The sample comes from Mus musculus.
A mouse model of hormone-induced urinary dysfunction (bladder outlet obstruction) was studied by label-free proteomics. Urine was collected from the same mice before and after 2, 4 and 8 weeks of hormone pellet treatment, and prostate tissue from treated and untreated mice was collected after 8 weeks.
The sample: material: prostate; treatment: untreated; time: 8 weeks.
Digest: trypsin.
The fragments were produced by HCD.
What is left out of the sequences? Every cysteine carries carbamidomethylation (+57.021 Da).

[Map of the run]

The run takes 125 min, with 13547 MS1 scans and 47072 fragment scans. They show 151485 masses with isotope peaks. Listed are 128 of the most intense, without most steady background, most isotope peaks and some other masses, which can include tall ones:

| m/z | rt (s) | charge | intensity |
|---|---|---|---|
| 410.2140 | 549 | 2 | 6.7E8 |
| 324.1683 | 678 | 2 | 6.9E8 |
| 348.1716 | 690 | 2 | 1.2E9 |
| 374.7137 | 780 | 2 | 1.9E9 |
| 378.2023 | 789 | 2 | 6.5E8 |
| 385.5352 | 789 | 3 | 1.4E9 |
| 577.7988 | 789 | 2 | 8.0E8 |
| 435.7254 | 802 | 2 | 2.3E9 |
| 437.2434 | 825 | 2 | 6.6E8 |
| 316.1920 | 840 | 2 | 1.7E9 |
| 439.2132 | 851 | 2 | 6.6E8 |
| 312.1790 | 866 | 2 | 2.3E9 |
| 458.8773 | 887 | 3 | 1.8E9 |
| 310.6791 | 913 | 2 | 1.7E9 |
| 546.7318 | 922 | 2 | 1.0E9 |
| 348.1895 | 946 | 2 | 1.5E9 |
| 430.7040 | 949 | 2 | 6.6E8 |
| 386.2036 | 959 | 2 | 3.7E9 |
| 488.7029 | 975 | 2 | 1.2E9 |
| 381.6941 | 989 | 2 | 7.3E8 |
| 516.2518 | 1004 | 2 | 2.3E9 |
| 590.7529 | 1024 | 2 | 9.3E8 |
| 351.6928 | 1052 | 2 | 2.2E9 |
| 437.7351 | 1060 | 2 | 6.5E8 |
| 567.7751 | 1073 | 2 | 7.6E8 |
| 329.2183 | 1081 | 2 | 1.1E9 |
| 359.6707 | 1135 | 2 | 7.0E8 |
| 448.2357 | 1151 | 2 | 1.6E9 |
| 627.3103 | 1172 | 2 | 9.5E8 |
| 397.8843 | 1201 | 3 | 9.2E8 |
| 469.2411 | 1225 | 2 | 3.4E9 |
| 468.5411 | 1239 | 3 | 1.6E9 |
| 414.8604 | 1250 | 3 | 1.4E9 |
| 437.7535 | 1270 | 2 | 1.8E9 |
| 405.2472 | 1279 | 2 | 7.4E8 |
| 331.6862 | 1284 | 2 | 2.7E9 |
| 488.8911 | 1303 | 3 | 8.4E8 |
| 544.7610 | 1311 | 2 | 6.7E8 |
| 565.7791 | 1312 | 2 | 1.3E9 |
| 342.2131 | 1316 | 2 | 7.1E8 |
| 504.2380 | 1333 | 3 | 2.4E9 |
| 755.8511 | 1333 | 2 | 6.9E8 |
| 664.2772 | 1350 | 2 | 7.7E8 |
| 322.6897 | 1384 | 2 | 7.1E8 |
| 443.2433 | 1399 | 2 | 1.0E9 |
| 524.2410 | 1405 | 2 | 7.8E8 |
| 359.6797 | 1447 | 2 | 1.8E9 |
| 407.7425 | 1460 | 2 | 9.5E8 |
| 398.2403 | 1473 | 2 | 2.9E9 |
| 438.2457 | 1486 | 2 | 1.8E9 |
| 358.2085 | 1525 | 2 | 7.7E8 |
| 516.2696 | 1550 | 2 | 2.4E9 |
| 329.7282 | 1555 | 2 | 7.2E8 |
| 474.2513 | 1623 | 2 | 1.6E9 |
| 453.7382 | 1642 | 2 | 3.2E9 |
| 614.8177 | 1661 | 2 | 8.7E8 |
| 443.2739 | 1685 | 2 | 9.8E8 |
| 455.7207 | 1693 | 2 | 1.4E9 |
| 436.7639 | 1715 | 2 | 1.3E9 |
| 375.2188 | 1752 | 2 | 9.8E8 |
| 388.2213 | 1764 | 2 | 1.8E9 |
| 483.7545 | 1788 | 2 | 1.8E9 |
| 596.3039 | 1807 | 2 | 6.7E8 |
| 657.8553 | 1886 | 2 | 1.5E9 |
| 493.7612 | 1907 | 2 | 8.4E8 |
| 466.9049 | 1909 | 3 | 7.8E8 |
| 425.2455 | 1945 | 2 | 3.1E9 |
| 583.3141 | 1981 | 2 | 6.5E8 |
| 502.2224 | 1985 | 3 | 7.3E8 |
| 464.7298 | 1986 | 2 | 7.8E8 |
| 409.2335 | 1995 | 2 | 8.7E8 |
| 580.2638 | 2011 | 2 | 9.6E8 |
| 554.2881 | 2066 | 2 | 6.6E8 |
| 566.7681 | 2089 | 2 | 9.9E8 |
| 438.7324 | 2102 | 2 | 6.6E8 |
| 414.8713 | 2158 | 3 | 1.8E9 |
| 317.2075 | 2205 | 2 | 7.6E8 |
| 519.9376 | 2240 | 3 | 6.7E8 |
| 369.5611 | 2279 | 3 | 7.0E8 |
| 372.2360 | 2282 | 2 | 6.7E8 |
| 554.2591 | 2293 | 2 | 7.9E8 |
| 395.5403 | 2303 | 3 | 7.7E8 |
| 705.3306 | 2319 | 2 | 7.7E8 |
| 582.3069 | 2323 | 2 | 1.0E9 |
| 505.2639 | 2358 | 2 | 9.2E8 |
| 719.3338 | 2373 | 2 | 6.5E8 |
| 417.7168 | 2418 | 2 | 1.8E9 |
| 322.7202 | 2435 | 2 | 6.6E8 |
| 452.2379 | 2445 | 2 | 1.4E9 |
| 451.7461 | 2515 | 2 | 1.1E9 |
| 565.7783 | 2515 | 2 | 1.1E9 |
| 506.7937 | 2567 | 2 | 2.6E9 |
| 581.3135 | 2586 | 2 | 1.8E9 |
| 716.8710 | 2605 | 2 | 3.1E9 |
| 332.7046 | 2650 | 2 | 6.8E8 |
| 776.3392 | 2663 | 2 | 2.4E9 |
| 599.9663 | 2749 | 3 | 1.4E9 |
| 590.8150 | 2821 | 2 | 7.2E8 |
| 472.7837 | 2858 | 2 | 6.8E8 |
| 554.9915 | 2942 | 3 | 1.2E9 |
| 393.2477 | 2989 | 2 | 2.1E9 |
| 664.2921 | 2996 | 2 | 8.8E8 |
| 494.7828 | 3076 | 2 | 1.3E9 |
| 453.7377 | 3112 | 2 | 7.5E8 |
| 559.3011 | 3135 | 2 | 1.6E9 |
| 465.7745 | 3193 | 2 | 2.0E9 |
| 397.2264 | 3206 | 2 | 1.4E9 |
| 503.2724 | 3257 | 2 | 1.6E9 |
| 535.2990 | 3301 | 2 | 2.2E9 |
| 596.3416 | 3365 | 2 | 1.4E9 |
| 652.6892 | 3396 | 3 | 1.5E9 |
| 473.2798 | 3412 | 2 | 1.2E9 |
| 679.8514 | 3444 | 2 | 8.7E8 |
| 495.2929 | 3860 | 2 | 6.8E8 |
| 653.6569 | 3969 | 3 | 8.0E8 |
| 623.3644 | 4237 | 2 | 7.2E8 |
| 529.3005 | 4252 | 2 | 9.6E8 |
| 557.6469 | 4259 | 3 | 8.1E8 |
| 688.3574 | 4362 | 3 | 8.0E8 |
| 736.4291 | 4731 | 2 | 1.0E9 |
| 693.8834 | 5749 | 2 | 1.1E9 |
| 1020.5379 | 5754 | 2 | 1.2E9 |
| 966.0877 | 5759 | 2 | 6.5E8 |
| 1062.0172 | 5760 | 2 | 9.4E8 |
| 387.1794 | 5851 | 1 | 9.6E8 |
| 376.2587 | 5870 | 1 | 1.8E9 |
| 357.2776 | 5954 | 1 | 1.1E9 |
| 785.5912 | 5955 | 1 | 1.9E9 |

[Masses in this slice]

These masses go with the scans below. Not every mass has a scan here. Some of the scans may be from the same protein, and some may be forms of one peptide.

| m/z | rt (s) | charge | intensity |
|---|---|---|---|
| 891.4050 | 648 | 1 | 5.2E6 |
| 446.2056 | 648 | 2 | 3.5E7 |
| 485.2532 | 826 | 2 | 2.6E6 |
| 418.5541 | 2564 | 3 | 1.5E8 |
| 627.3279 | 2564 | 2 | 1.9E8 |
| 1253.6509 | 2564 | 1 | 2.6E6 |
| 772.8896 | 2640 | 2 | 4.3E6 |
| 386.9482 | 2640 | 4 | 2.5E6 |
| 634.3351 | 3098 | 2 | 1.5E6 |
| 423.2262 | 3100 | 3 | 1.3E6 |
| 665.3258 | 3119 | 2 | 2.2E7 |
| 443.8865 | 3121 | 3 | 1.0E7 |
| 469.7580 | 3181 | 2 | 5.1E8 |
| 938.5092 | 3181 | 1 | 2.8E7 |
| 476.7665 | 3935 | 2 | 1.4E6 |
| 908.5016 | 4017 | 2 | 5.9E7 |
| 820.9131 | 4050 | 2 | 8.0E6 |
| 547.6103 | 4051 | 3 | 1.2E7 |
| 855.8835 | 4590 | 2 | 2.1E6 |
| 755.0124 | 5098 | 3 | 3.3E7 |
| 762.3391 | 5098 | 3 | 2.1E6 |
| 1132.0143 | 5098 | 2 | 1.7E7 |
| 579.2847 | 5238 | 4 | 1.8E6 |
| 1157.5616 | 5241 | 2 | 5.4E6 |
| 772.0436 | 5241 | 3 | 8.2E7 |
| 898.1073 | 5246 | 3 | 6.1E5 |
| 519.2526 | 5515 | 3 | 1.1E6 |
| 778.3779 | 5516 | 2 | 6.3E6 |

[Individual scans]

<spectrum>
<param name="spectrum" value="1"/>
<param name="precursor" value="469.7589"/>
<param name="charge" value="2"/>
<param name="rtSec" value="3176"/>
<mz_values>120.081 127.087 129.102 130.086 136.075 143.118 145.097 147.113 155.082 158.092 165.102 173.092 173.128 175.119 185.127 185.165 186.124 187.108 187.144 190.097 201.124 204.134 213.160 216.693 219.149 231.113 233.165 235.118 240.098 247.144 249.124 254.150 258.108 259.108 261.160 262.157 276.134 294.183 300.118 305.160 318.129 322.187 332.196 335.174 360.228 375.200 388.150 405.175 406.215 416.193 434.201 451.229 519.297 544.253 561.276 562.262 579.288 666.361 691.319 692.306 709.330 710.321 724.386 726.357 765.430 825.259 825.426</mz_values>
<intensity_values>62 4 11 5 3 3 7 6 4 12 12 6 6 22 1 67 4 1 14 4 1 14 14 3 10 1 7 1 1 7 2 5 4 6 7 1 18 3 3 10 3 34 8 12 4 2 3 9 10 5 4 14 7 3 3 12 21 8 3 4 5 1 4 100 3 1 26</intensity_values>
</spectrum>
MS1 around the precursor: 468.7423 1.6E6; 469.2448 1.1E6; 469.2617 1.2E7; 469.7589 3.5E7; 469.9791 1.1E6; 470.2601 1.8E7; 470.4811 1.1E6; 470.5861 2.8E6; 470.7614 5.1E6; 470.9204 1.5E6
Leading candidate: IVFQEFR
Confidence: 99%
From: Myosin-11 (Myh11, O08638) (or a close relative)
Interpreted peaks: [(120.081, "imm. F"), (158.092, "y1-NH3"), (175.119, "y1"), (185.165, "a2"), (213.160, "b2"), (219.149, "internal VF-CO"), (240.098, "internal QE-H2O"), (247.144, "internal VF"), (258.108, "internal QE"), (276.134, "internal FQ"), (305.160, "y2-NH3"), (322.187, "y2"), (360.228, "b3"), (375.200, "internal VFQ"), (405.175, "internal FQE"), (434.201, "y3-NH3"), (451.229, "y3"), (561.276, "y4-H2O"), (562.262, "y4-NH3"), (579.288, "y4"), (709.330, "y5-NH3"), (726.357, "y5"), (825.426, "y6")]
Further peaks fit a co-eluting peptide: ATVFLAMGK (2+, m/z 469.26): y1 147.113, b2 173.092, y2 204.134, y3 335.174, y4 406.215, y5 519.297, y6 666.361, y7 765.430

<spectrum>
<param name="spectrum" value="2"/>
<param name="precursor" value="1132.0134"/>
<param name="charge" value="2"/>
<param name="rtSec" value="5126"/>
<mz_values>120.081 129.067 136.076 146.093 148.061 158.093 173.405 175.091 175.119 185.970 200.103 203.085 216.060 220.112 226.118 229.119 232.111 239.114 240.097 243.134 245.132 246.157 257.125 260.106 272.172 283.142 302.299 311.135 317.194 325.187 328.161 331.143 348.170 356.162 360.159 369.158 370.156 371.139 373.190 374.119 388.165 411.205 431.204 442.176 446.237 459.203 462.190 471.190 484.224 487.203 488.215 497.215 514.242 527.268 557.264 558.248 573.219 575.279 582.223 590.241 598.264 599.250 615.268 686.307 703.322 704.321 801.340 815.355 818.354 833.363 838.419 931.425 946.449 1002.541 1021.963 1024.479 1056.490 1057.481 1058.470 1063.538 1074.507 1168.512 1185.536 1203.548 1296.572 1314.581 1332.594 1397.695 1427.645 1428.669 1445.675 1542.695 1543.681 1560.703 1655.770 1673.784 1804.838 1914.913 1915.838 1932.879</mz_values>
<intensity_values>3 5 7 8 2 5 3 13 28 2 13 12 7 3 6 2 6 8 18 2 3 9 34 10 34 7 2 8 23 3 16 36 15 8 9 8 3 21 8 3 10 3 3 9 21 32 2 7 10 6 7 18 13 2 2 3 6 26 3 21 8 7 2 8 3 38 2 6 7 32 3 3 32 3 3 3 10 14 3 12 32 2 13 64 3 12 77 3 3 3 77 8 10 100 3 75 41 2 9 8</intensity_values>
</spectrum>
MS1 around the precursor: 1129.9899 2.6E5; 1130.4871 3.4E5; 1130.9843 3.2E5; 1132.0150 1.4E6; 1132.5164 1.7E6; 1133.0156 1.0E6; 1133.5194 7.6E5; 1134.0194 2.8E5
Leading candidate: MAQQMLDLEEQLEEEEAAR
Confidence: 99%
From: Myosin-11 (Myh11, O08638)
Interpreted peaks: [(158.093, "y1-NH3"), (175.091, "a2"), (175.119, "y1"), (200.103, "internal AQ"), (203.085, "b2"), (229.119, "internal LD"), (232.111, "internal QM-CO"), (243.134, "internal LE"), (245.132, "internal ML"), (246.157, "y2"), (257.125, "internal QQ"), (260.106, "internal QM"), (317.194, "y3"), (328.161, "internal AQQ"), (331.143, "b3"), (360.159, "internal MLD"), (373.190, "internal QML"), (388.165, "internal QQM"), (431.204, "a4"), (442.176, "b4-NH3"), (446.237, "y4"), (459.203, "b4"), (487.203, "internal DLEE"), (488.215, "internal QMLD"), (557.264, "y5-H2O"), (558.248, "y5-NH3"), (573.219, "b5-NH3"), (575.279, "y5"), (590.241, "b5"), (686.307, "b6-NH3"), (703.322, "b6"), (704.321, "y6"), (815.355, "y7-H2O"), (818.354, "b7"), (833.363, "y7"), (946.449, "y8"), (1021.963, "y17-H2O++"), (1056.490, "y9-H2O"), (1057.481, "y9-NH3"), (1074.507, "y9"), (1185.536, "y10-H2O"), (1203.548, "y10"), (1314.581, "y11-H2O"), (1332.594, "y11"), (1445.675, "y12"), (1542.695, "b13-NH3"), (1543.681, "y13-NH3"), (1560.703, "y13"), (1655.770, "y14-H2O"), (1673.784, "y14"), (1804.838, "y15"), (1932.879, "y16")]

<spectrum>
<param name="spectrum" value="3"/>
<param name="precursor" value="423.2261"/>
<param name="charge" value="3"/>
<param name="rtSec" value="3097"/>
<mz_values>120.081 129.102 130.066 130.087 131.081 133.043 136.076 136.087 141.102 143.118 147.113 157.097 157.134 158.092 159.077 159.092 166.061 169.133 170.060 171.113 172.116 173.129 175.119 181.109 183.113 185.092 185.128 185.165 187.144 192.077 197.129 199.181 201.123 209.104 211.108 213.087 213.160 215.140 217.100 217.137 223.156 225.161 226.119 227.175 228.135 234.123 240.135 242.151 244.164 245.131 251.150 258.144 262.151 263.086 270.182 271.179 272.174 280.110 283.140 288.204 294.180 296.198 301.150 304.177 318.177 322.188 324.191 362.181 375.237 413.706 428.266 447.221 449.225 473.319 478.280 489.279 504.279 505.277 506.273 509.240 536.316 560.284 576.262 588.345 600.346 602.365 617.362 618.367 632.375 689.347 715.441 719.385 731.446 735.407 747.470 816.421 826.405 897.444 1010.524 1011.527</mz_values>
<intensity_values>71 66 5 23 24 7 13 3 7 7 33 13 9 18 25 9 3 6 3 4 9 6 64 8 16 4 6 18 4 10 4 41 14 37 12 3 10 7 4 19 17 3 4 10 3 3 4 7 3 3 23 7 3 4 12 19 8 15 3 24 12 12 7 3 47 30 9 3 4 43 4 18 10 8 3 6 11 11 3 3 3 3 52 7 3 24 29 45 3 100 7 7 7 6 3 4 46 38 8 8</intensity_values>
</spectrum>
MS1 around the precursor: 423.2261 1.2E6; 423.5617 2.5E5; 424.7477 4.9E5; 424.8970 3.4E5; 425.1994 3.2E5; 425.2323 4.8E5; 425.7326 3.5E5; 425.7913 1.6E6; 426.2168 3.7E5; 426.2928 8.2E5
Leading candidate: TGVLAHLEEE[+14.0157]R
Confidence: 90%
From: Myosin-11 (Myh11, O08638)
Interpreted peaks: [(131.081, "a2"), (158.092, "y1-NH3"), (159.077, "b2"), (175.119, "y1"), (240.135, "b3-H2O"), (258.144, "b3"), (270.182, "internal GVL"), (301.150, "y2-NH3"), (318.177, "y2"), (322.188, "internal LAH"), (413.706, "y6++"), (447.221, "y3"), (449.225, "y7++"), (576.262, "y4"), (689.347, "y5"), (826.405, "y6"), (897.444, "y7"), (1010.524, "y8"), (1011.527, "y8 iso1")]

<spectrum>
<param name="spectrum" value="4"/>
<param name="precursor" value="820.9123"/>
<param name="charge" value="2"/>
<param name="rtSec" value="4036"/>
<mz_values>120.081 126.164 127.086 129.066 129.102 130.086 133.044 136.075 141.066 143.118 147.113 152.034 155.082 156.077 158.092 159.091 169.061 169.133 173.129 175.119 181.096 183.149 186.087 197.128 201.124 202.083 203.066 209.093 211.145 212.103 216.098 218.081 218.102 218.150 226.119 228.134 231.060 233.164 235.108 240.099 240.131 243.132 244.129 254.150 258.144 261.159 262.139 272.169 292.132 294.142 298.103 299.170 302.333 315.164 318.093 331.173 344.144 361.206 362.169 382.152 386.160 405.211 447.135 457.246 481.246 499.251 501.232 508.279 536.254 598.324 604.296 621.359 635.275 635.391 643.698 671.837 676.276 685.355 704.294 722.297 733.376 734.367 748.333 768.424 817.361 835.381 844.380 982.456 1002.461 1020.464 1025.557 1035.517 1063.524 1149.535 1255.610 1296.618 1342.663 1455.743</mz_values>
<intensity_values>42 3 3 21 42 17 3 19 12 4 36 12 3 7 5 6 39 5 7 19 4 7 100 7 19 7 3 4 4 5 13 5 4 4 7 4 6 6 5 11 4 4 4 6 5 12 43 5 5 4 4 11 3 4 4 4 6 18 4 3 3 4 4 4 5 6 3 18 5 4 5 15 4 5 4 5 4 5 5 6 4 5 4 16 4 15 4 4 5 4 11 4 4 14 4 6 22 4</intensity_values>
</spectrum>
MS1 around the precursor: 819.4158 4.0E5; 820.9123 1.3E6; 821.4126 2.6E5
Leading candidate: GQLSDDEKFLFVDK
Confidence: 99%
From: Myosin-11 (Myh11, O08638)
Interpreted peaks: [(120.081, "imm. F"), (129.102, "y1-H2O"), (130.086, "y1-NH3"), (147.113, "y1"), (158.092, "a2"), (169.061, "b2-NH3"), (173.129, "internal LS-CO"), (186.087, "b2"), (201.124, "internal LS"), (203.066, "internal SD"), (231.060, "internal DD"), (233.164, "internal FL-CO"), (244.129, "y2-H2O"), (258.144, "internal EK"), (261.159, "internal FL"), (262.139, "y2"), (299.170, "b3"), (318.093, "internal SDD"), (361.206, "y3"), (362.169, "internal FVD"), (405.211, "internal EKF"), (447.135, "internal SDDE"), (501.232, "b5"), (508.279, "y4"), (621.359, "y5"), (671.837, "y11++"), (768.424, "y6"), (1002.461, "b9-H2O"), (1020.464, "b9"), (1025.557, "y8"), (1255.610, "y10"), (1342.663, "y11"), (1455.743, "y12")]

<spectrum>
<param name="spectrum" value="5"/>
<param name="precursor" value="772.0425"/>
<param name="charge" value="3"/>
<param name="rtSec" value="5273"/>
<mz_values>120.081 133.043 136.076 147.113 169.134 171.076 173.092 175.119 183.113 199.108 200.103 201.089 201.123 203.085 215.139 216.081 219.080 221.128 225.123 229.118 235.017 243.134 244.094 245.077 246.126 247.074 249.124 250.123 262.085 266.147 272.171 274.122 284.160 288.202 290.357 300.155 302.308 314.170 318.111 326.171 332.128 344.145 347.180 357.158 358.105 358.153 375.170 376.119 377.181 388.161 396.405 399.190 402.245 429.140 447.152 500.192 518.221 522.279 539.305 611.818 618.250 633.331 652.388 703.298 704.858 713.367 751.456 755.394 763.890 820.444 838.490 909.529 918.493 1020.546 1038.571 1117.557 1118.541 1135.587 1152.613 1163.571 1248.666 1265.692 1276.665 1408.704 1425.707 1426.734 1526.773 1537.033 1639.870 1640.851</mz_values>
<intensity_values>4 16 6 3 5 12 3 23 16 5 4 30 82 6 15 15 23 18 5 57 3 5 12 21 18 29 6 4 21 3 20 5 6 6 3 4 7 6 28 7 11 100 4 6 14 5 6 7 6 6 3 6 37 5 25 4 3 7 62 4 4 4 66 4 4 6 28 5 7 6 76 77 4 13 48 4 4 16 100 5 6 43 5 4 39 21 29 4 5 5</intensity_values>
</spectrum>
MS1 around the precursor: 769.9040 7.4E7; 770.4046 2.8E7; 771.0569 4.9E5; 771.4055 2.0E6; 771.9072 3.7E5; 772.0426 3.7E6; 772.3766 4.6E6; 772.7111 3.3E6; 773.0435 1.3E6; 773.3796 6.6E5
Leading candidate: VEDMAELTCLNEASVLHNLR
Confidence: 99%
From: Myosin-11 (Myh11, O08638)
Interpreted peaks: [(133.043, "imm. C(cam)"), (173.092, "internal AE-CO"), (175.119, "y1"), (201.089, "internal AE"), (201.123, "a2"), (203.085, "internal MA"), (215.139, "internal LT"), (219.080, "internal DM-CO"), (225.123, "internal EL-H2O"), (229.118, "b2"), (243.134, "internal EL"), (244.094, "internal NE"), (245.077, "internal ED"), (246.126, "internal CL-CO"), (247.074, "internal DM"), (262.085, "internal TC"), (274.122, "internal CL"), (288.202, "y2"), (314.170, "internal AEL"), (318.111, "internal DMA"), (332.128, "internal MAE"), (344.145, "b3"), (357.158, "internal LTC-H2O"), (358.105, "internal EDM-H2O"), (375.170, "internal LTC"), (376.119, "internal EDM"), (402.245, "y3"), (447.152, "internal EDMA"), (522.279, "y4-NH3"), (539.305, "y4"), (652.388, "y5"), (704.858, "y12-NH3++"), (713.367, "y12++"), (751.456, "y6"), (763.890, "y13++"), (838.490, "y7"), (909.529, "y8"), (1038.571, "y9"), (1135.587, "y10-NH3"), (1152.613, "y10"), (1248.666, "y11-NH3"), (1265.692, "y11"), (1408.704, "y12-NH3"), (1526.773, "y13"), (1639.870, "y14")]

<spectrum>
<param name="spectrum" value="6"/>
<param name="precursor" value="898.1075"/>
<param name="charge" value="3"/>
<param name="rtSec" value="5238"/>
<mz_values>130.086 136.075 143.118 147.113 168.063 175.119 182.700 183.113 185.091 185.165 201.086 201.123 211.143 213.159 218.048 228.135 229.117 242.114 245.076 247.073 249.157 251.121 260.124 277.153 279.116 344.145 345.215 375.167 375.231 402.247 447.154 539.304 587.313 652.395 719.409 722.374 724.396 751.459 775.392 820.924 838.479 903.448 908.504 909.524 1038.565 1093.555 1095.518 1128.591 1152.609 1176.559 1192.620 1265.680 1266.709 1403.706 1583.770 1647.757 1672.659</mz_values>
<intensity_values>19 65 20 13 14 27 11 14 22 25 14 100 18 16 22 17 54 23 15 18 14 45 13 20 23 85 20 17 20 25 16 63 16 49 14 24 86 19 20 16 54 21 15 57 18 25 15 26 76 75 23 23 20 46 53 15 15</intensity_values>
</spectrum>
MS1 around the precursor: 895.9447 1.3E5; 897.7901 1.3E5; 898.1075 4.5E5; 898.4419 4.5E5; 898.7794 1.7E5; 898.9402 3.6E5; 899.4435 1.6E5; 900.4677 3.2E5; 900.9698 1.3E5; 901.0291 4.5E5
Compared with scan 5, the neutral mass is about 378.20 Da heavier. Recurring here: scan 5's y4, y5, y6, y7, y8, y9, y10 and y11.
Leading candidate: FSKVEDM[+15.9949]AELTCLNEASVLHNLR
Confidence: 90%
From: Myosin-11 (Myh11, O08638)
Interpreted peaks: [(175.119, "y1"), (344.145, "internal VED"), (375.167, "internal LTC"), (402.247, "y3"), (539.304, "y4"), (652.395, "y5"), (751.459, "y6"), (838.479, "y7"), (909.524, "y8"), (1038.565, "y9"), (1152.609, "y10"), (1265.680, "y11")]
Further peaks fit a co-eluting peptide: MFIGGLSWQTSPDSLR (2+, m/z 897.95): b2 279.116, y3 375.231, y5 587.313, y7 775.392, y8 903.448, y10 1176.559

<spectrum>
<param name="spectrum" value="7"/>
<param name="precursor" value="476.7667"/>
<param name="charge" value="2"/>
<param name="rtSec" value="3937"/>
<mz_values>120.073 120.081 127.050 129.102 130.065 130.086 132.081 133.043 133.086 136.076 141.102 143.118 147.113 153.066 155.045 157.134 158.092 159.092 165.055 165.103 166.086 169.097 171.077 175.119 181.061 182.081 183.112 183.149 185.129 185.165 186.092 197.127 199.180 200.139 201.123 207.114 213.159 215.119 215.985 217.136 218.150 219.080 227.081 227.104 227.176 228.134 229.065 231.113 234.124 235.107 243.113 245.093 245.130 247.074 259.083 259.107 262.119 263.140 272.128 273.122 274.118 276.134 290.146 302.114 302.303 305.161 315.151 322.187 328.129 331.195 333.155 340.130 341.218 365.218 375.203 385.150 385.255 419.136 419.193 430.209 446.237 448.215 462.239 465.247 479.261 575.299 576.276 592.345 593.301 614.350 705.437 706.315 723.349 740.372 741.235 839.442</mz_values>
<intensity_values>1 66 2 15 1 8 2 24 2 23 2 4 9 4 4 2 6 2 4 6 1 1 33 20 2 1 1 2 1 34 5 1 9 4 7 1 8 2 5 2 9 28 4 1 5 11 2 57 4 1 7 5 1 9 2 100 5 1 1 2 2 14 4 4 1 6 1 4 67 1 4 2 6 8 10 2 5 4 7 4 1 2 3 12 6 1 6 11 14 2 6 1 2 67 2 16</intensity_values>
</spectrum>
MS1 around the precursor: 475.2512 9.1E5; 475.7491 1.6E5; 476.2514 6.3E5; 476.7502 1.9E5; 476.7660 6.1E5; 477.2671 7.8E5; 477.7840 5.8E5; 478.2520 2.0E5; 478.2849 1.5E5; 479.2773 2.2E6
Compared with scan 1, this peptide measures about 14.02 Da heavier. The peaks in common include that scan's b2, y1 and y2. Moved by the same mass: that scan's y3 to 465.247, y4 to 593.301, y5 to 740.372, y6 to 839.442.
Leading candidate: IVFQE[+14.0157]FR
Confidence: 90%
From: Myosin-11 (Myh11, O08638) (or a close relative)
Interpreted peaks: [(120.081, "imm. F"), (158.092, "y1-NH3"), (175.119, "y1"), (185.165, "a2"), (213.159, "b2"), (305.161, "y2-NH3"), (322.187, "y2"), (375.203, "internal VFQ"), (419.193, "internal FQE[+14.0157]"), (448.215, "y3-NH3"), (465.247, "y3"), (575.299, "y4-H2O"), (576.276, "y4-NH3"), (593.301, "y4"), (723.349, "y5-NH3"), (740.372, "y5"), (839.442, "y6")]

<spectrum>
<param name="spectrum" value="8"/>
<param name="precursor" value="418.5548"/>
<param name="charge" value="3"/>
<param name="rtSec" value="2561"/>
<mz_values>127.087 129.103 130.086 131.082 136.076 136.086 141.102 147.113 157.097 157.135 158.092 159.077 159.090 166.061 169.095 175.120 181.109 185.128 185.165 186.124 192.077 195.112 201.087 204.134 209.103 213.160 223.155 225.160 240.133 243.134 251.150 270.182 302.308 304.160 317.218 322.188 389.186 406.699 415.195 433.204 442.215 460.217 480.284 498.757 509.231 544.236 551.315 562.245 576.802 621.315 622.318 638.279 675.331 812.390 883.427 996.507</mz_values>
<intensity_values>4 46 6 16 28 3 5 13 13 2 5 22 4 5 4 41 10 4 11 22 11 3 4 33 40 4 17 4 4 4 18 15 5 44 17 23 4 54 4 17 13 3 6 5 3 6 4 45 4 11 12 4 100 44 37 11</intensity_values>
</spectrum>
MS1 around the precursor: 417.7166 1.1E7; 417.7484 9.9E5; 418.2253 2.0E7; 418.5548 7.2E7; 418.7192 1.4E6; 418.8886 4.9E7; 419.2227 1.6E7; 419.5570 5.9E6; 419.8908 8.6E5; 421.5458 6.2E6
Compared with scan 3, this peptide measures about 14.01 Da lighter. Recurring here: scan 3's b2 and y1. Shifted by that mass: scan 3's y2 to 304.160, y3 to 433.204, y4 to 562.245, y5 to 675.331, y6 to 812.390.
Leading candidate: TGVLAHLEEER
Confidence: 99%
From: Myosin-11 (Myh11, O08638)
Interpreted peaks: [(129.103, "internal GV-CO"), (131.082, "a2"), (157.097, "internal GV"), (157.135, "internal LA-CO"), (158.092, "y1-NH3"), (159.077, "b2"), (175.120, "y1"), (181.109, "internal AH-CO"), (185.128, "internal LA"), (185.165, "internal VL-CO"), (209.103, "internal AH"), (213.160, "internal VL"), (223.155, "internal HL-CO"), (240.133, "b3-H2O"), (243.134, "internal LE"), (251.150, "internal HL"), (270.182, "internal GVL"), (304.160, "y2"), (322.188, "internal LAH"), (406.699, "y6++"), (415.195, "y3-H2O"), (433.204, "y3"), (442.215, "y7++"), (498.757, "y8++"), (544.236, "y4-H2O"), (562.245, "y4"), (576.802, "y10++"), (675.331, "y5"), (812.390, "y6"), (883.427, "y7"), (996.507, "y8")]
Further peaks fit a co-eluting peptide: MKEIAEAYLGK (3+, m/z 418.23): y1 147.113, y2 204.134, y3 317.218, b3 389.186, y4 480.284, y5 551.315

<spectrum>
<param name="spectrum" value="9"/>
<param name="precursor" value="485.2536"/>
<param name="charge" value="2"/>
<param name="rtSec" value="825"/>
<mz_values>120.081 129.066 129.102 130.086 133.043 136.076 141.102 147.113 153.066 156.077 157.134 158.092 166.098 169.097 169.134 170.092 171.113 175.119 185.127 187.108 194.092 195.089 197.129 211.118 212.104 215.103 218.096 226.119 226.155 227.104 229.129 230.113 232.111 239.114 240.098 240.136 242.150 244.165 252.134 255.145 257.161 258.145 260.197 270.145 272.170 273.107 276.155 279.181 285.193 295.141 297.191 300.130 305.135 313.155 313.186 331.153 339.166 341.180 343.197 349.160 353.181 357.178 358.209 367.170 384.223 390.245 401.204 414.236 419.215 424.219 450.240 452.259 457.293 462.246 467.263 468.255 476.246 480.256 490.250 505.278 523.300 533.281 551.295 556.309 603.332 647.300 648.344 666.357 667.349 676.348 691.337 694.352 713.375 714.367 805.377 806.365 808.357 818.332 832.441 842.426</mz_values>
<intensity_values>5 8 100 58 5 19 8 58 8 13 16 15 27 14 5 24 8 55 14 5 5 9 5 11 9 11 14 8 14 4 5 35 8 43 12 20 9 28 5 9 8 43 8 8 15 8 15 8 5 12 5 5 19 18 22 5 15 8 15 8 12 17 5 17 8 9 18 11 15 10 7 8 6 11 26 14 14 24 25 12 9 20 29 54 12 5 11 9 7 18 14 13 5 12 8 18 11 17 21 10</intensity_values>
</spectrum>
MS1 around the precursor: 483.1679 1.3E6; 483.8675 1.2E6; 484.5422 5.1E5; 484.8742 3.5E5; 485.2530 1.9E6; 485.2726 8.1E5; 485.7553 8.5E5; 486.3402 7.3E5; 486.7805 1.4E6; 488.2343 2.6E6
Leading candidate: HTQLAE[+14.0157]EK
Confidence: 90%
From: Myosin-11 (Myh11, O08638)
Interpreted peaks: [(129.102, "y1-H2O"), (130.086, "y1-NH3"), (147.113, "y1"), (211.118, "a2"), (239.114, "b2"), (258.145, "y2-H2O"), (276.155, "y2"), (313.186, "internal QLA"), (339.166, "b6-NH3++"), (343.197, "internal TQL"), (349.160, "b3-H2O"), (367.170, "b3"), (401.204, "y3-H2O"), (414.236, "internal TQLA"), (419.215, "y3"), (452.259, "a4"), (462.246, "b4-H2O"), (476.246, "parent-H2O++"), (480.256, "b4"), (490.250, "y4"), (523.300, "a5"), (533.281, "b5-H2O"), (551.295, "b5"), (603.332, "y5"), (666.357, "a6"), (676.348, "b6-H2O"), (694.352, "b6"), (714.367, "y6-NH3"), (805.377, "b7-H2O"), (806.365, "b7-NH3"), (832.441, "y7")]

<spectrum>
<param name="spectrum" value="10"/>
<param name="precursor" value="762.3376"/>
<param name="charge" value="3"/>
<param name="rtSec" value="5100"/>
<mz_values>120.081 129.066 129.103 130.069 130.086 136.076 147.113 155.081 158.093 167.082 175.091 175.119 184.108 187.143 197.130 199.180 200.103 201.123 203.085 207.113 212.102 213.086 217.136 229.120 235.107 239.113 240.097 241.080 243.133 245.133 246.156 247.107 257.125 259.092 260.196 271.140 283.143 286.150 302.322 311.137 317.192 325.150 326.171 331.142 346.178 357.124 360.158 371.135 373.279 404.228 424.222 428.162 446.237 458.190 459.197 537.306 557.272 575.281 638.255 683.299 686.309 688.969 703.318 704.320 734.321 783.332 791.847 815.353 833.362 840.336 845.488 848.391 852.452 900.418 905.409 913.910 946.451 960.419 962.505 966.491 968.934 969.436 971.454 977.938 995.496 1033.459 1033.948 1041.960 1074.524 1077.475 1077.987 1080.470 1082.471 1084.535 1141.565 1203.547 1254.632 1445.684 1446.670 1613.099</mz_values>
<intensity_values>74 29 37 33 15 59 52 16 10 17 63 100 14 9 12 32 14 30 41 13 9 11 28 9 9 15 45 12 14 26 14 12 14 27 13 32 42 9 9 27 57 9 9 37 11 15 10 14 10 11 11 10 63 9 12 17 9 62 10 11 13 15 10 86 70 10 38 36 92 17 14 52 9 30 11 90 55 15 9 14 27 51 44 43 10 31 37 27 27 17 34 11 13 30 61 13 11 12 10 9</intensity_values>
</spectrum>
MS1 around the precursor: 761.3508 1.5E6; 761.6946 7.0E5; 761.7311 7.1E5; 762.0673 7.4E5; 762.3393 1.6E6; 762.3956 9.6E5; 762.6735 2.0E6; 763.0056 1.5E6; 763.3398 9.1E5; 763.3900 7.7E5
Relative to scan 2, the neutral mass is about 21.98 Da heavier. The peaks in common include scan 2's y4, y5, y6, y7, y8, y9, y10 and y12. Shifted by that mass: scan 2's b7 to 840.336.
Leading candidate: MAQQMLDLEEQLEEEEAAR, carrying a sodium ion in place of a proton (+21.982 Da) at an undetermined site
Confidence: 90%
From: Myosin-11 (Myh11, O08638)
Interpreted peaks: [(158.093, "y1-NH3"), (175.091, "a2"), (175.119, "y1"), (200.103, "internal AQ"), (203.085, "b2"), (217.136, "internal ML-CO"), (241.080, "internal EE-H2O"), (243.133, "internal LE"), (245.133, "internal ML"), (246.156, "y2"), (257.125, "internal QQ"), (259.092, "internal EE"), (317.192, "y3"), (331.142, "b3"), (446.237, "y4"), (459.197, "b4"), (557.272, "y5-H2O"), (575.281, "y5"), (686.309, "b6-NH3"), (703.318, "b6"), (704.320, "y6"), (783.332, "y13-NH3++"), (791.847, "y13++"), (815.353, "y7-H2O"), (833.362, "y7"), (840.336, "b7"), (848.391, "y14++"), (905.409, "y15-NH3++"), (913.910, "y15++"), (946.451, "y8"), (968.934, "y16-H2O++"), (969.436, "y16-NH3++"), (977.938, "y16++"), (1033.459, "y17-NH3++"), (1041.960, "y17++"), (1074.524, "y9"), (1077.475, "y18++"), (1082.471, "b9"), (1203.547, "y10"), (1445.684, "y12")]

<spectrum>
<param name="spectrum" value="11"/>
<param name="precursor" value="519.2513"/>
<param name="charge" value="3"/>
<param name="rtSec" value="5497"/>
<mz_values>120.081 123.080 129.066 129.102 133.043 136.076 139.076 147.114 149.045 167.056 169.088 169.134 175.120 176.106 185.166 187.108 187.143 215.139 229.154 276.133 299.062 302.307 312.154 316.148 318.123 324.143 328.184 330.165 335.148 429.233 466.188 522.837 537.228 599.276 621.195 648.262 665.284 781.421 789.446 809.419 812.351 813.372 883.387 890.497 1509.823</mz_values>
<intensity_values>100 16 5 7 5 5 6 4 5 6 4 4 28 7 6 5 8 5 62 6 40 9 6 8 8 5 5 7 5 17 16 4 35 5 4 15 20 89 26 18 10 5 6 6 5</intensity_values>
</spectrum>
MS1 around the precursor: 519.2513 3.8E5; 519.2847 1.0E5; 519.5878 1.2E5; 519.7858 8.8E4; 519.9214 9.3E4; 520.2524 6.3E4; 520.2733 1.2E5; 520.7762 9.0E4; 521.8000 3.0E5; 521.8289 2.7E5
Leading candidate: ITDVIMAFQAMCR
Confidence: 99%
From: Myosin-11 (Myh11, O08638)
Interpreted peaks: [(120.081, "imm. F"), (133.043, "imm. C(cam)"), (175.120, "y1"), (187.143, "a2"), (215.139, "b2"), (276.133, "internal FQ"), (312.154, "b3-H2O"), (316.148, "internal TDV"), (318.123, "y2-NH3"), (328.184, "internal DVI"), (330.165, "b3"), (335.148, "y2"), (429.233, "b4"), (466.188, "y3"), (537.228, "y4"), (648.262, "y5-NH3"), (665.284, "y5"), (812.351, "y6"), (883.387, "y7")]

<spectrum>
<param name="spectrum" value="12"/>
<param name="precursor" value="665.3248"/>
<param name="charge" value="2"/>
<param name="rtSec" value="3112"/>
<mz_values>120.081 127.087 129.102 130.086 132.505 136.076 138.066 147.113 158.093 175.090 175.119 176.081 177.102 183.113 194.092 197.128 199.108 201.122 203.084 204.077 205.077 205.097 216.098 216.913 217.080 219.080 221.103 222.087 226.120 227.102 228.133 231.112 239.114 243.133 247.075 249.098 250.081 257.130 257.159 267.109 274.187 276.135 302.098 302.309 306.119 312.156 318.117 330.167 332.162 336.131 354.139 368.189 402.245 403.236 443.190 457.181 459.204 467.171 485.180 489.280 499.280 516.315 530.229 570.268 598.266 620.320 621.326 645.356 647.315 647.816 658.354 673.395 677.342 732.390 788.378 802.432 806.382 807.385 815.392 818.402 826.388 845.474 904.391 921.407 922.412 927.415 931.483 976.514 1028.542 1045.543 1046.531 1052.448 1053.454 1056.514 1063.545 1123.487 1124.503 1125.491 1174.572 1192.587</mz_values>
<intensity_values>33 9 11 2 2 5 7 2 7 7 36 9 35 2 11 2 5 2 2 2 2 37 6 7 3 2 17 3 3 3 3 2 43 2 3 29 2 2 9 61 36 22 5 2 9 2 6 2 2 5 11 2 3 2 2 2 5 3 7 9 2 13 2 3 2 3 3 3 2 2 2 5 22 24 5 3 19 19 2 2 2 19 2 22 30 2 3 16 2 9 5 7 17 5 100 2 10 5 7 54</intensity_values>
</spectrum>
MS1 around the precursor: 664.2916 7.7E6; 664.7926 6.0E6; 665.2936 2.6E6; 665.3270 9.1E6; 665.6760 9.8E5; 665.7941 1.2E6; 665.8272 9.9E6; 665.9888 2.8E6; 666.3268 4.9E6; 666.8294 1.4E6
Leading candidate: HESMISELEVR
Confidence: 99%
From: Myosin-11 (Myh11, O08638)
Interpreted peaks: [(158.093, "y1-NH3"), (175.119, "y1"), (183.113, "internal IS-H2O"), (201.122, "internal IS"), (217.080, "internal ES"), (219.080, "internal SM"), (239.114, "a2"), (243.133, "internal EL"), (249.098, "b2-H2O"), (257.159, "y2-NH3"), (267.109, "b2"), (274.187, "y2"), (312.156, "internal ISE-H2O"), (330.167, "internal ISE"), (332.162, "internal SMI"), (336.131, "b3-H2O"), (354.139, "b3"), (467.171, "b4-H2O"), (485.180, "b4"), (516.315, "y4"), (570.268, "a5"), (598.266, "b5"), (645.356, "y5"), (732.390, "y6"), (845.474, "y7"), (927.415, "b8"), (976.514, "y8"), (1045.543, "y9-H2O"), (1063.545, "y9"), (1174.572, "y10-H2O"), (1192.587, "y10")]
Further peaks fit a co-eluting peptide: GFAMDEGMSQVR (2+, m/z 664.29): b2 205.097, b3 276.135, y3 402.245, y4 489.280, y5 620.320, y6 677.342, y7 806.382, y8 921.407, y9 1052.448, y10 1123.487

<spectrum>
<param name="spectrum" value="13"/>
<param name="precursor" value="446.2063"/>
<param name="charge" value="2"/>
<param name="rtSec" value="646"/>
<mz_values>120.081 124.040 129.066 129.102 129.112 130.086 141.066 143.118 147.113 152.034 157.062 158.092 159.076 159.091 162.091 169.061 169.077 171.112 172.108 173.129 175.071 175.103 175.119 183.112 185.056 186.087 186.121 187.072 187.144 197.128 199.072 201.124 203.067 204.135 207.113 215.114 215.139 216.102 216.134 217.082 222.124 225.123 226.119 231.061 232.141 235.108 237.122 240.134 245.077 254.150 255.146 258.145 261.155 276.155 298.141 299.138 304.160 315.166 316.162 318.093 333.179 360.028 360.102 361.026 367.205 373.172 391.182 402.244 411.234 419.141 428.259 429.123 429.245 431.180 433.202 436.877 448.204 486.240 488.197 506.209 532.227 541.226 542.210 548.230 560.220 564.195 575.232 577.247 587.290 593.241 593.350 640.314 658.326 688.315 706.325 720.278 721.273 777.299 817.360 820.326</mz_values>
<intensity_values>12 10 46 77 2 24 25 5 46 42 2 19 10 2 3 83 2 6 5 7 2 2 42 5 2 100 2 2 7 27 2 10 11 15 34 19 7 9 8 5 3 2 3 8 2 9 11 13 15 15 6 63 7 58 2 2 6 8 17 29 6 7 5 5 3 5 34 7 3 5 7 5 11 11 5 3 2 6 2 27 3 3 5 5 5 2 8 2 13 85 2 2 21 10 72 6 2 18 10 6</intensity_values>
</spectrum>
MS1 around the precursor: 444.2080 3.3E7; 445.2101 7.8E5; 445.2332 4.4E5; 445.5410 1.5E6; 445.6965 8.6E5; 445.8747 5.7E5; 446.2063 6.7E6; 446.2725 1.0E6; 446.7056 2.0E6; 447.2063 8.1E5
Against scan 4, this peptide measures about 749.41 Da lighter. Recurring here: that scan's b2 and y1. Moved by the same mass: scan 4's y10 to 506.209 (y4 here), y11 to 593.241 (y5 here), y12 to 706.325 (y6 here).
Leading candidate: GQLSDDEK
Confidence: 99%
From: Myosin-11 (Myh11, O08638)
Interpreted peaks: [(129.102, "y1-H2O"), (130.086, "y1-NH3"), (147.113, "y1"), (158.092, "a2"), (169.061, "b2-NH3"), (173.129, "internal LS-CO"), (175.071, "internal SD-CO"), (183.112, "internal LS-H2O"), (185.056, "internal SD-H2O"), (186.087, "b2"), (201.124, "internal LS"), (203.067, "internal SD"), (217.082, "internal DE-CO"), (231.061, "internal DD"), (245.077, "internal DE"), (258.145, "y2-H2O"), (276.155, "y2"), (318.093, "internal SDD"), (360.102, "internal DDE"), (373.172, "y3-H2O"), (391.182, "y3"), (431.180, "internal LSDD"), (488.197, "y4-H2O"), (506.209, "y4"), (575.232, "y5-H2O"), (593.241, "y5"), (688.315, "y6-H2O"), (706.325, "y6"), (817.360, "y7-NH3")]

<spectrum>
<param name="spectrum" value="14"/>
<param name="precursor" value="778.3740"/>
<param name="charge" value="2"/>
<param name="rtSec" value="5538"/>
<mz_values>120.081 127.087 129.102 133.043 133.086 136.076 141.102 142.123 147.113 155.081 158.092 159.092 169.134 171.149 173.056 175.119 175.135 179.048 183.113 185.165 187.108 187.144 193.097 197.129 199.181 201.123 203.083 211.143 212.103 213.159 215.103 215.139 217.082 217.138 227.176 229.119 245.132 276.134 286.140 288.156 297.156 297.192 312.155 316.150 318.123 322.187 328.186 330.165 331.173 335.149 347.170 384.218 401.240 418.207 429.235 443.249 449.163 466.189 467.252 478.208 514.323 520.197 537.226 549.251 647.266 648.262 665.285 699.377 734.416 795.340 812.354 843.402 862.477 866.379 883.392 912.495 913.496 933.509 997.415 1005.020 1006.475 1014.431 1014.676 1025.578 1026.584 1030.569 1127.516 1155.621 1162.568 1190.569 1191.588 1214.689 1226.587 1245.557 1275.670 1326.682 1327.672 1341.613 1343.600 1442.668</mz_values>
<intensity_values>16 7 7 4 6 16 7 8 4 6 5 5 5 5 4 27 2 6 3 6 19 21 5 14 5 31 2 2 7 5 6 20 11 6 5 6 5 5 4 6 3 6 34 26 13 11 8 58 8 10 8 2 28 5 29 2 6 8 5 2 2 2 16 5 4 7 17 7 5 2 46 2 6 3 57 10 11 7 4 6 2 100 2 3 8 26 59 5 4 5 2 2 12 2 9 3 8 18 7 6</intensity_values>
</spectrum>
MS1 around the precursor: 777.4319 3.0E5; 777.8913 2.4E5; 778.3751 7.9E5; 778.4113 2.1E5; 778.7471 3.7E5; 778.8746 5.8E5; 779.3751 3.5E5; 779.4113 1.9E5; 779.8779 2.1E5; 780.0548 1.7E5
Same neutral mass as scan 11, in a different charge state. The peaks in common include scan 11's b4, y1, y2, y3, y4, y5, y6 and y7.
Leading candidate: ITDVIMAFQAMCR
Confidence: 99%
From: Myosin-11 (Myh11, O08638)
Interpreted peaks: [(120.081, "imm. F"), (133.043, "imm. C(cam)"), (158.092, "y1-NH3"), (175.119, "y1"), (185.165, "internal VI-CO"), (187.108, "internal DV-CO"), (187.144, "a2"), (197.129, "b2-H2O"), (203.083, "internal MA"), (213.159, "internal VI"), (215.103, "internal DV"), (215.139, "b2"), (217.082, "internal TD"), (217.138, "internal IM-CO"), (245.132, "internal IM"), (276.134, "internal FQ"), (312.155, "b3-H2O"), (316.150, "internal TDV"), (318.123, "y2-NH3"), (328.186, "internal DVI"), (330.165, "b3"), (335.149, "y2"), (347.170, "internal AFQ"), (401.240, "a4"), (418.207, "internal AFQA"), (429.235, "b4"), (449.163, "y3-NH3"), (466.189, "y3"), (478.208, "internal MAFQ"), (520.197, "y4-NH3"), (537.226, "y4"), (648.262, "y5-NH3"), (665.285, "y5"), (812.354, "y6"), (883.392, "y7"), (1014.431, "y8"), (1127.516, "y9"), (1226.587, "y10"), (1341.613, "y11"), (1442.668, "y12")]

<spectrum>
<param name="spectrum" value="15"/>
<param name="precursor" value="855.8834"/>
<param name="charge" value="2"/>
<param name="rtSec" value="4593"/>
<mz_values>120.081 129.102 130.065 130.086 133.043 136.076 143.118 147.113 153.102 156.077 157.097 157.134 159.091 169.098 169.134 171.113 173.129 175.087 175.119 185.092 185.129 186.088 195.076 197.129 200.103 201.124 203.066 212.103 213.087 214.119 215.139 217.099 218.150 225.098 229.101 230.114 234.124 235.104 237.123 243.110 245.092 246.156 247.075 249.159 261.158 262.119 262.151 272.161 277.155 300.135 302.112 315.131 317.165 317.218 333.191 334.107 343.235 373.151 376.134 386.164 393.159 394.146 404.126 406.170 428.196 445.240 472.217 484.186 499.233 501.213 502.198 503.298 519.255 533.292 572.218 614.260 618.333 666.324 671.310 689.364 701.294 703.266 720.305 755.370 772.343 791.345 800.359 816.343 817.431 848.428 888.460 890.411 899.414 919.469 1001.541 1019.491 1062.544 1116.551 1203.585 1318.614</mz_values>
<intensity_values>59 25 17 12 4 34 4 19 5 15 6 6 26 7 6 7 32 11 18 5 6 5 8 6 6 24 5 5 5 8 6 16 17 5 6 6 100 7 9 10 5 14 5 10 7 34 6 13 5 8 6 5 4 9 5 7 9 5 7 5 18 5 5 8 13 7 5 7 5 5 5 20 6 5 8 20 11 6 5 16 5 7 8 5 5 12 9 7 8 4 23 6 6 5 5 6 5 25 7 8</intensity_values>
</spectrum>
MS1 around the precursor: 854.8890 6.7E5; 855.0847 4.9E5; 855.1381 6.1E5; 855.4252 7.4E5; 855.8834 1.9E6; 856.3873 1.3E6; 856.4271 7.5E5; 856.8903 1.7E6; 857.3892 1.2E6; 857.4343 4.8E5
Leading candidate: NFMN[+0.9840]SPMAQADWVAK
Confidence: 99%
From: Myosin-11 (Myh11, O08638)
Interpreted peaks: [(120.081, "imm. F"), (129.102, "y1-H2O"), (130.086, "y1-NH3"), (143.118, "internal VA-CO"), (147.113, "y1"), (157.097, "internal SP-CO"), (159.091, "imm. W"), (171.113, "internal VA"), (185.092, "internal SP"), (200.103, "internal AQ"), (201.124, "y2-NH3"), (203.066, "internal N[+0.9840]S"), (218.150, "y2"), (229.101, "internal PM"), (234.124, "a2"), (245.092, "b2-NH3"), (247.075, "internal MN[+0.9840]"), (262.119, "b2"), (302.112, "internal DW"), (315.131, "internal QAD"), (317.218, "y3"), (334.107, "internal MN[+0.9840]S"), (373.151, "internal ADW"), (376.134, "b3-NH3"), (393.159, "b3"), (394.146, "internal FMN[+0.9840]"), (428.196, "internal PMAQ"), (472.217, "internal ADWV"), (499.233, "internal PMAQA"), (501.213, "internal QADW"), (503.298, "y4"), (614.260, "internal PMAQAD"), (689.364, "y6"), (888.460, "y8"), (1019.491, "y9"), (1116.551, "y10"), (1203.585, "y11"), (1318.614, "y12")]

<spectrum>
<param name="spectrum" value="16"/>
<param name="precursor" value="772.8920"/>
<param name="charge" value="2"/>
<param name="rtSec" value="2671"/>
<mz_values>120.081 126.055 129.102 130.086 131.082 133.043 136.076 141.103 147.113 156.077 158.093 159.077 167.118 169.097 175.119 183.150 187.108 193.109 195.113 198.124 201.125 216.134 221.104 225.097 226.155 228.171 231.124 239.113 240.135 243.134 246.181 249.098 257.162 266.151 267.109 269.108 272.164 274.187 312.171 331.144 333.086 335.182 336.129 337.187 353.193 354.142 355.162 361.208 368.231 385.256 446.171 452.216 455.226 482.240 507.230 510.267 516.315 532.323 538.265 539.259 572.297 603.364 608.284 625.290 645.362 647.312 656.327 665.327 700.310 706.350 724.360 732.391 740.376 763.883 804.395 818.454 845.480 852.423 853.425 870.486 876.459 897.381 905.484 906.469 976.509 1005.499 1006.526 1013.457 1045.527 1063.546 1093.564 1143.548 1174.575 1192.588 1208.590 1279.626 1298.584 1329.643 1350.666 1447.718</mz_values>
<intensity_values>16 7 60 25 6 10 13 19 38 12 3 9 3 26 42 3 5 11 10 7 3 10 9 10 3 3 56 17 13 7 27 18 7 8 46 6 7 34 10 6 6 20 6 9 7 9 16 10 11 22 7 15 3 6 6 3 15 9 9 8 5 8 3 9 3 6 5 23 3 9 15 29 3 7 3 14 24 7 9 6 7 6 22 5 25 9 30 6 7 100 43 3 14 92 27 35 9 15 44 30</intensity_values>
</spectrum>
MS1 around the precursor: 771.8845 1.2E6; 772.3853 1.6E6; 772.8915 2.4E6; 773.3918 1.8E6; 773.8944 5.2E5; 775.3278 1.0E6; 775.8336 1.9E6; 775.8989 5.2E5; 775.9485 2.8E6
Compared with scan 12, the neutral mass is about 215.13 Da heavier. Shared peaks include that scan's y2, y4, y5, y6, y7, y8, y9 and y10. Shifted by that mass: scan 12's b2 to 482.240 (b4 here), b4 to 700.310 (b6 here).
Leading candidate: SKHESMISELEVR
Confidence: 99%
From: Myosin-11 (Myh11, O08638)
Interpreted peaks: [(158.093, "y1-NH3"), (175.119, "y1"), (198.124, "b2-H2O"), (216.134, "b2"), (257.162, "y2-NH3"), (274.187, "y2"), (335.182, "b3-H2O"), (336.129, "internal HES-H2O"), (353.193, "b3"), (354.142, "internal HES"), (482.240, "b4"), (516.315, "y4"), (645.362, "y5"), (656.327, "y11-H2O++"), (665.327, "y11++"), (700.310, "b6"), (732.391, "y6"), (763.883, "parent-H2O++"), (845.480, "y7"), (976.509, "y8"), (1045.527, "y9-H2O"), (1063.546, "y9"), (1174.575, "y10-H2O"), (1192.588, "y10"), (1329.643, "y11")]

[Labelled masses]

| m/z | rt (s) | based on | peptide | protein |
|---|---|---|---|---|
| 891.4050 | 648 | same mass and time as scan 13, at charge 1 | GQLSDDEK | Myh11 |
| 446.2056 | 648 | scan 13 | GQLSDDEK | Myh11 |
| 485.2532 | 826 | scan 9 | HTQLAE[+14.0157]EK | Myh11 |
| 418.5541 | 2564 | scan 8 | TGVLAHLEEER | Myh11 |
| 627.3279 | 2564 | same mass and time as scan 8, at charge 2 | TGVLAHLEEER | Myh11 |
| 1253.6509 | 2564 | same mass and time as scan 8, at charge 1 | TGVLAHLEEER | Myh11 |
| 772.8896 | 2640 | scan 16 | SKHESMISELEVR | Myh11 |
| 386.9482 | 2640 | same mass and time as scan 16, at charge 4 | SKHESMISELEVR | Myh11 |
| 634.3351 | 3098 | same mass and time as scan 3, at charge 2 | TGVLAHLEEE[+14.0157]R | Myh11 |
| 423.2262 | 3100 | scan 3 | TGVLAHLEEE[+14.0157]R | Myh11 |
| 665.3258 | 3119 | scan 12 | HESMISELEVR | Myh11 |
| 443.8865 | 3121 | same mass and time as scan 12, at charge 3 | HESMISELEVR | Myh11 |
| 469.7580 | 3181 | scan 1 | IVFQEFR | Myh11 (or a close relative) |
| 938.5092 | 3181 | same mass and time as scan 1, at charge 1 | IVFQEFR | Myh11 (or a close relative) |
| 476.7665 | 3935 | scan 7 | IVFQE[+14.0157]FR | Myh11 (or a close relative) |
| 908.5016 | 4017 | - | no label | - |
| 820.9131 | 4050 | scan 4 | GQLSDDEKFLFVDK | Myh11 |
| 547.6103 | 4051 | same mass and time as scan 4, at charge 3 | GQLSDDEKFLFVDK | Myh11 |
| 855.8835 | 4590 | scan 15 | NFMN[+0.9840]SPMAQADWVAK | Myh11 |
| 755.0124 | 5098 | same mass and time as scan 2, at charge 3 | MAQQMLDLEEQLEEEEAAR | Myh11 |
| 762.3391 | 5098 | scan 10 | MAQQMLDLEEQLEEEEAAR, carrying a sodium ion in place of a proton (+21.982 Da) at an undetermined site | Myh11 |
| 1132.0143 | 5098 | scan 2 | MAQQMLDLEEQLEEEEAAR | Myh11 |
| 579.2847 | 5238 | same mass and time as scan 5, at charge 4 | VEDMAELTCLNEASVLHNLR | Myh11 |
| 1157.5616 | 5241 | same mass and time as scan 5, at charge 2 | VEDMAELTCLNEASVLHNLR | Myh11 |
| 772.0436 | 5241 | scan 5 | VEDMAELTCLNEASVLHNLR | Myh11 |
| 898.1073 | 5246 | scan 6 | FSKVEDM[+15.9949]AELTCLNEASVLHNLR | Myh11 |
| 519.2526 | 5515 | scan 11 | ITDVIMAFQAMCR | Myh11 |
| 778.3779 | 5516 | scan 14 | ITDVIMAFQAMCR | Myh11 |

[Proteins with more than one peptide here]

- Scans 1, 2, 3, 4, 5, 6, 7, 8, 9, 10, 11, 12, 13, 14, 15 and 16: 12 peptides of Myosin-11 (Myh11, O08638). These scans cover residues 5-33, 84-106, 719-725, 772-782, 786-798, 882-889, 948-966 and 1030-1042 of its 1972 residues. 1 of the peptides could also come from a close relative.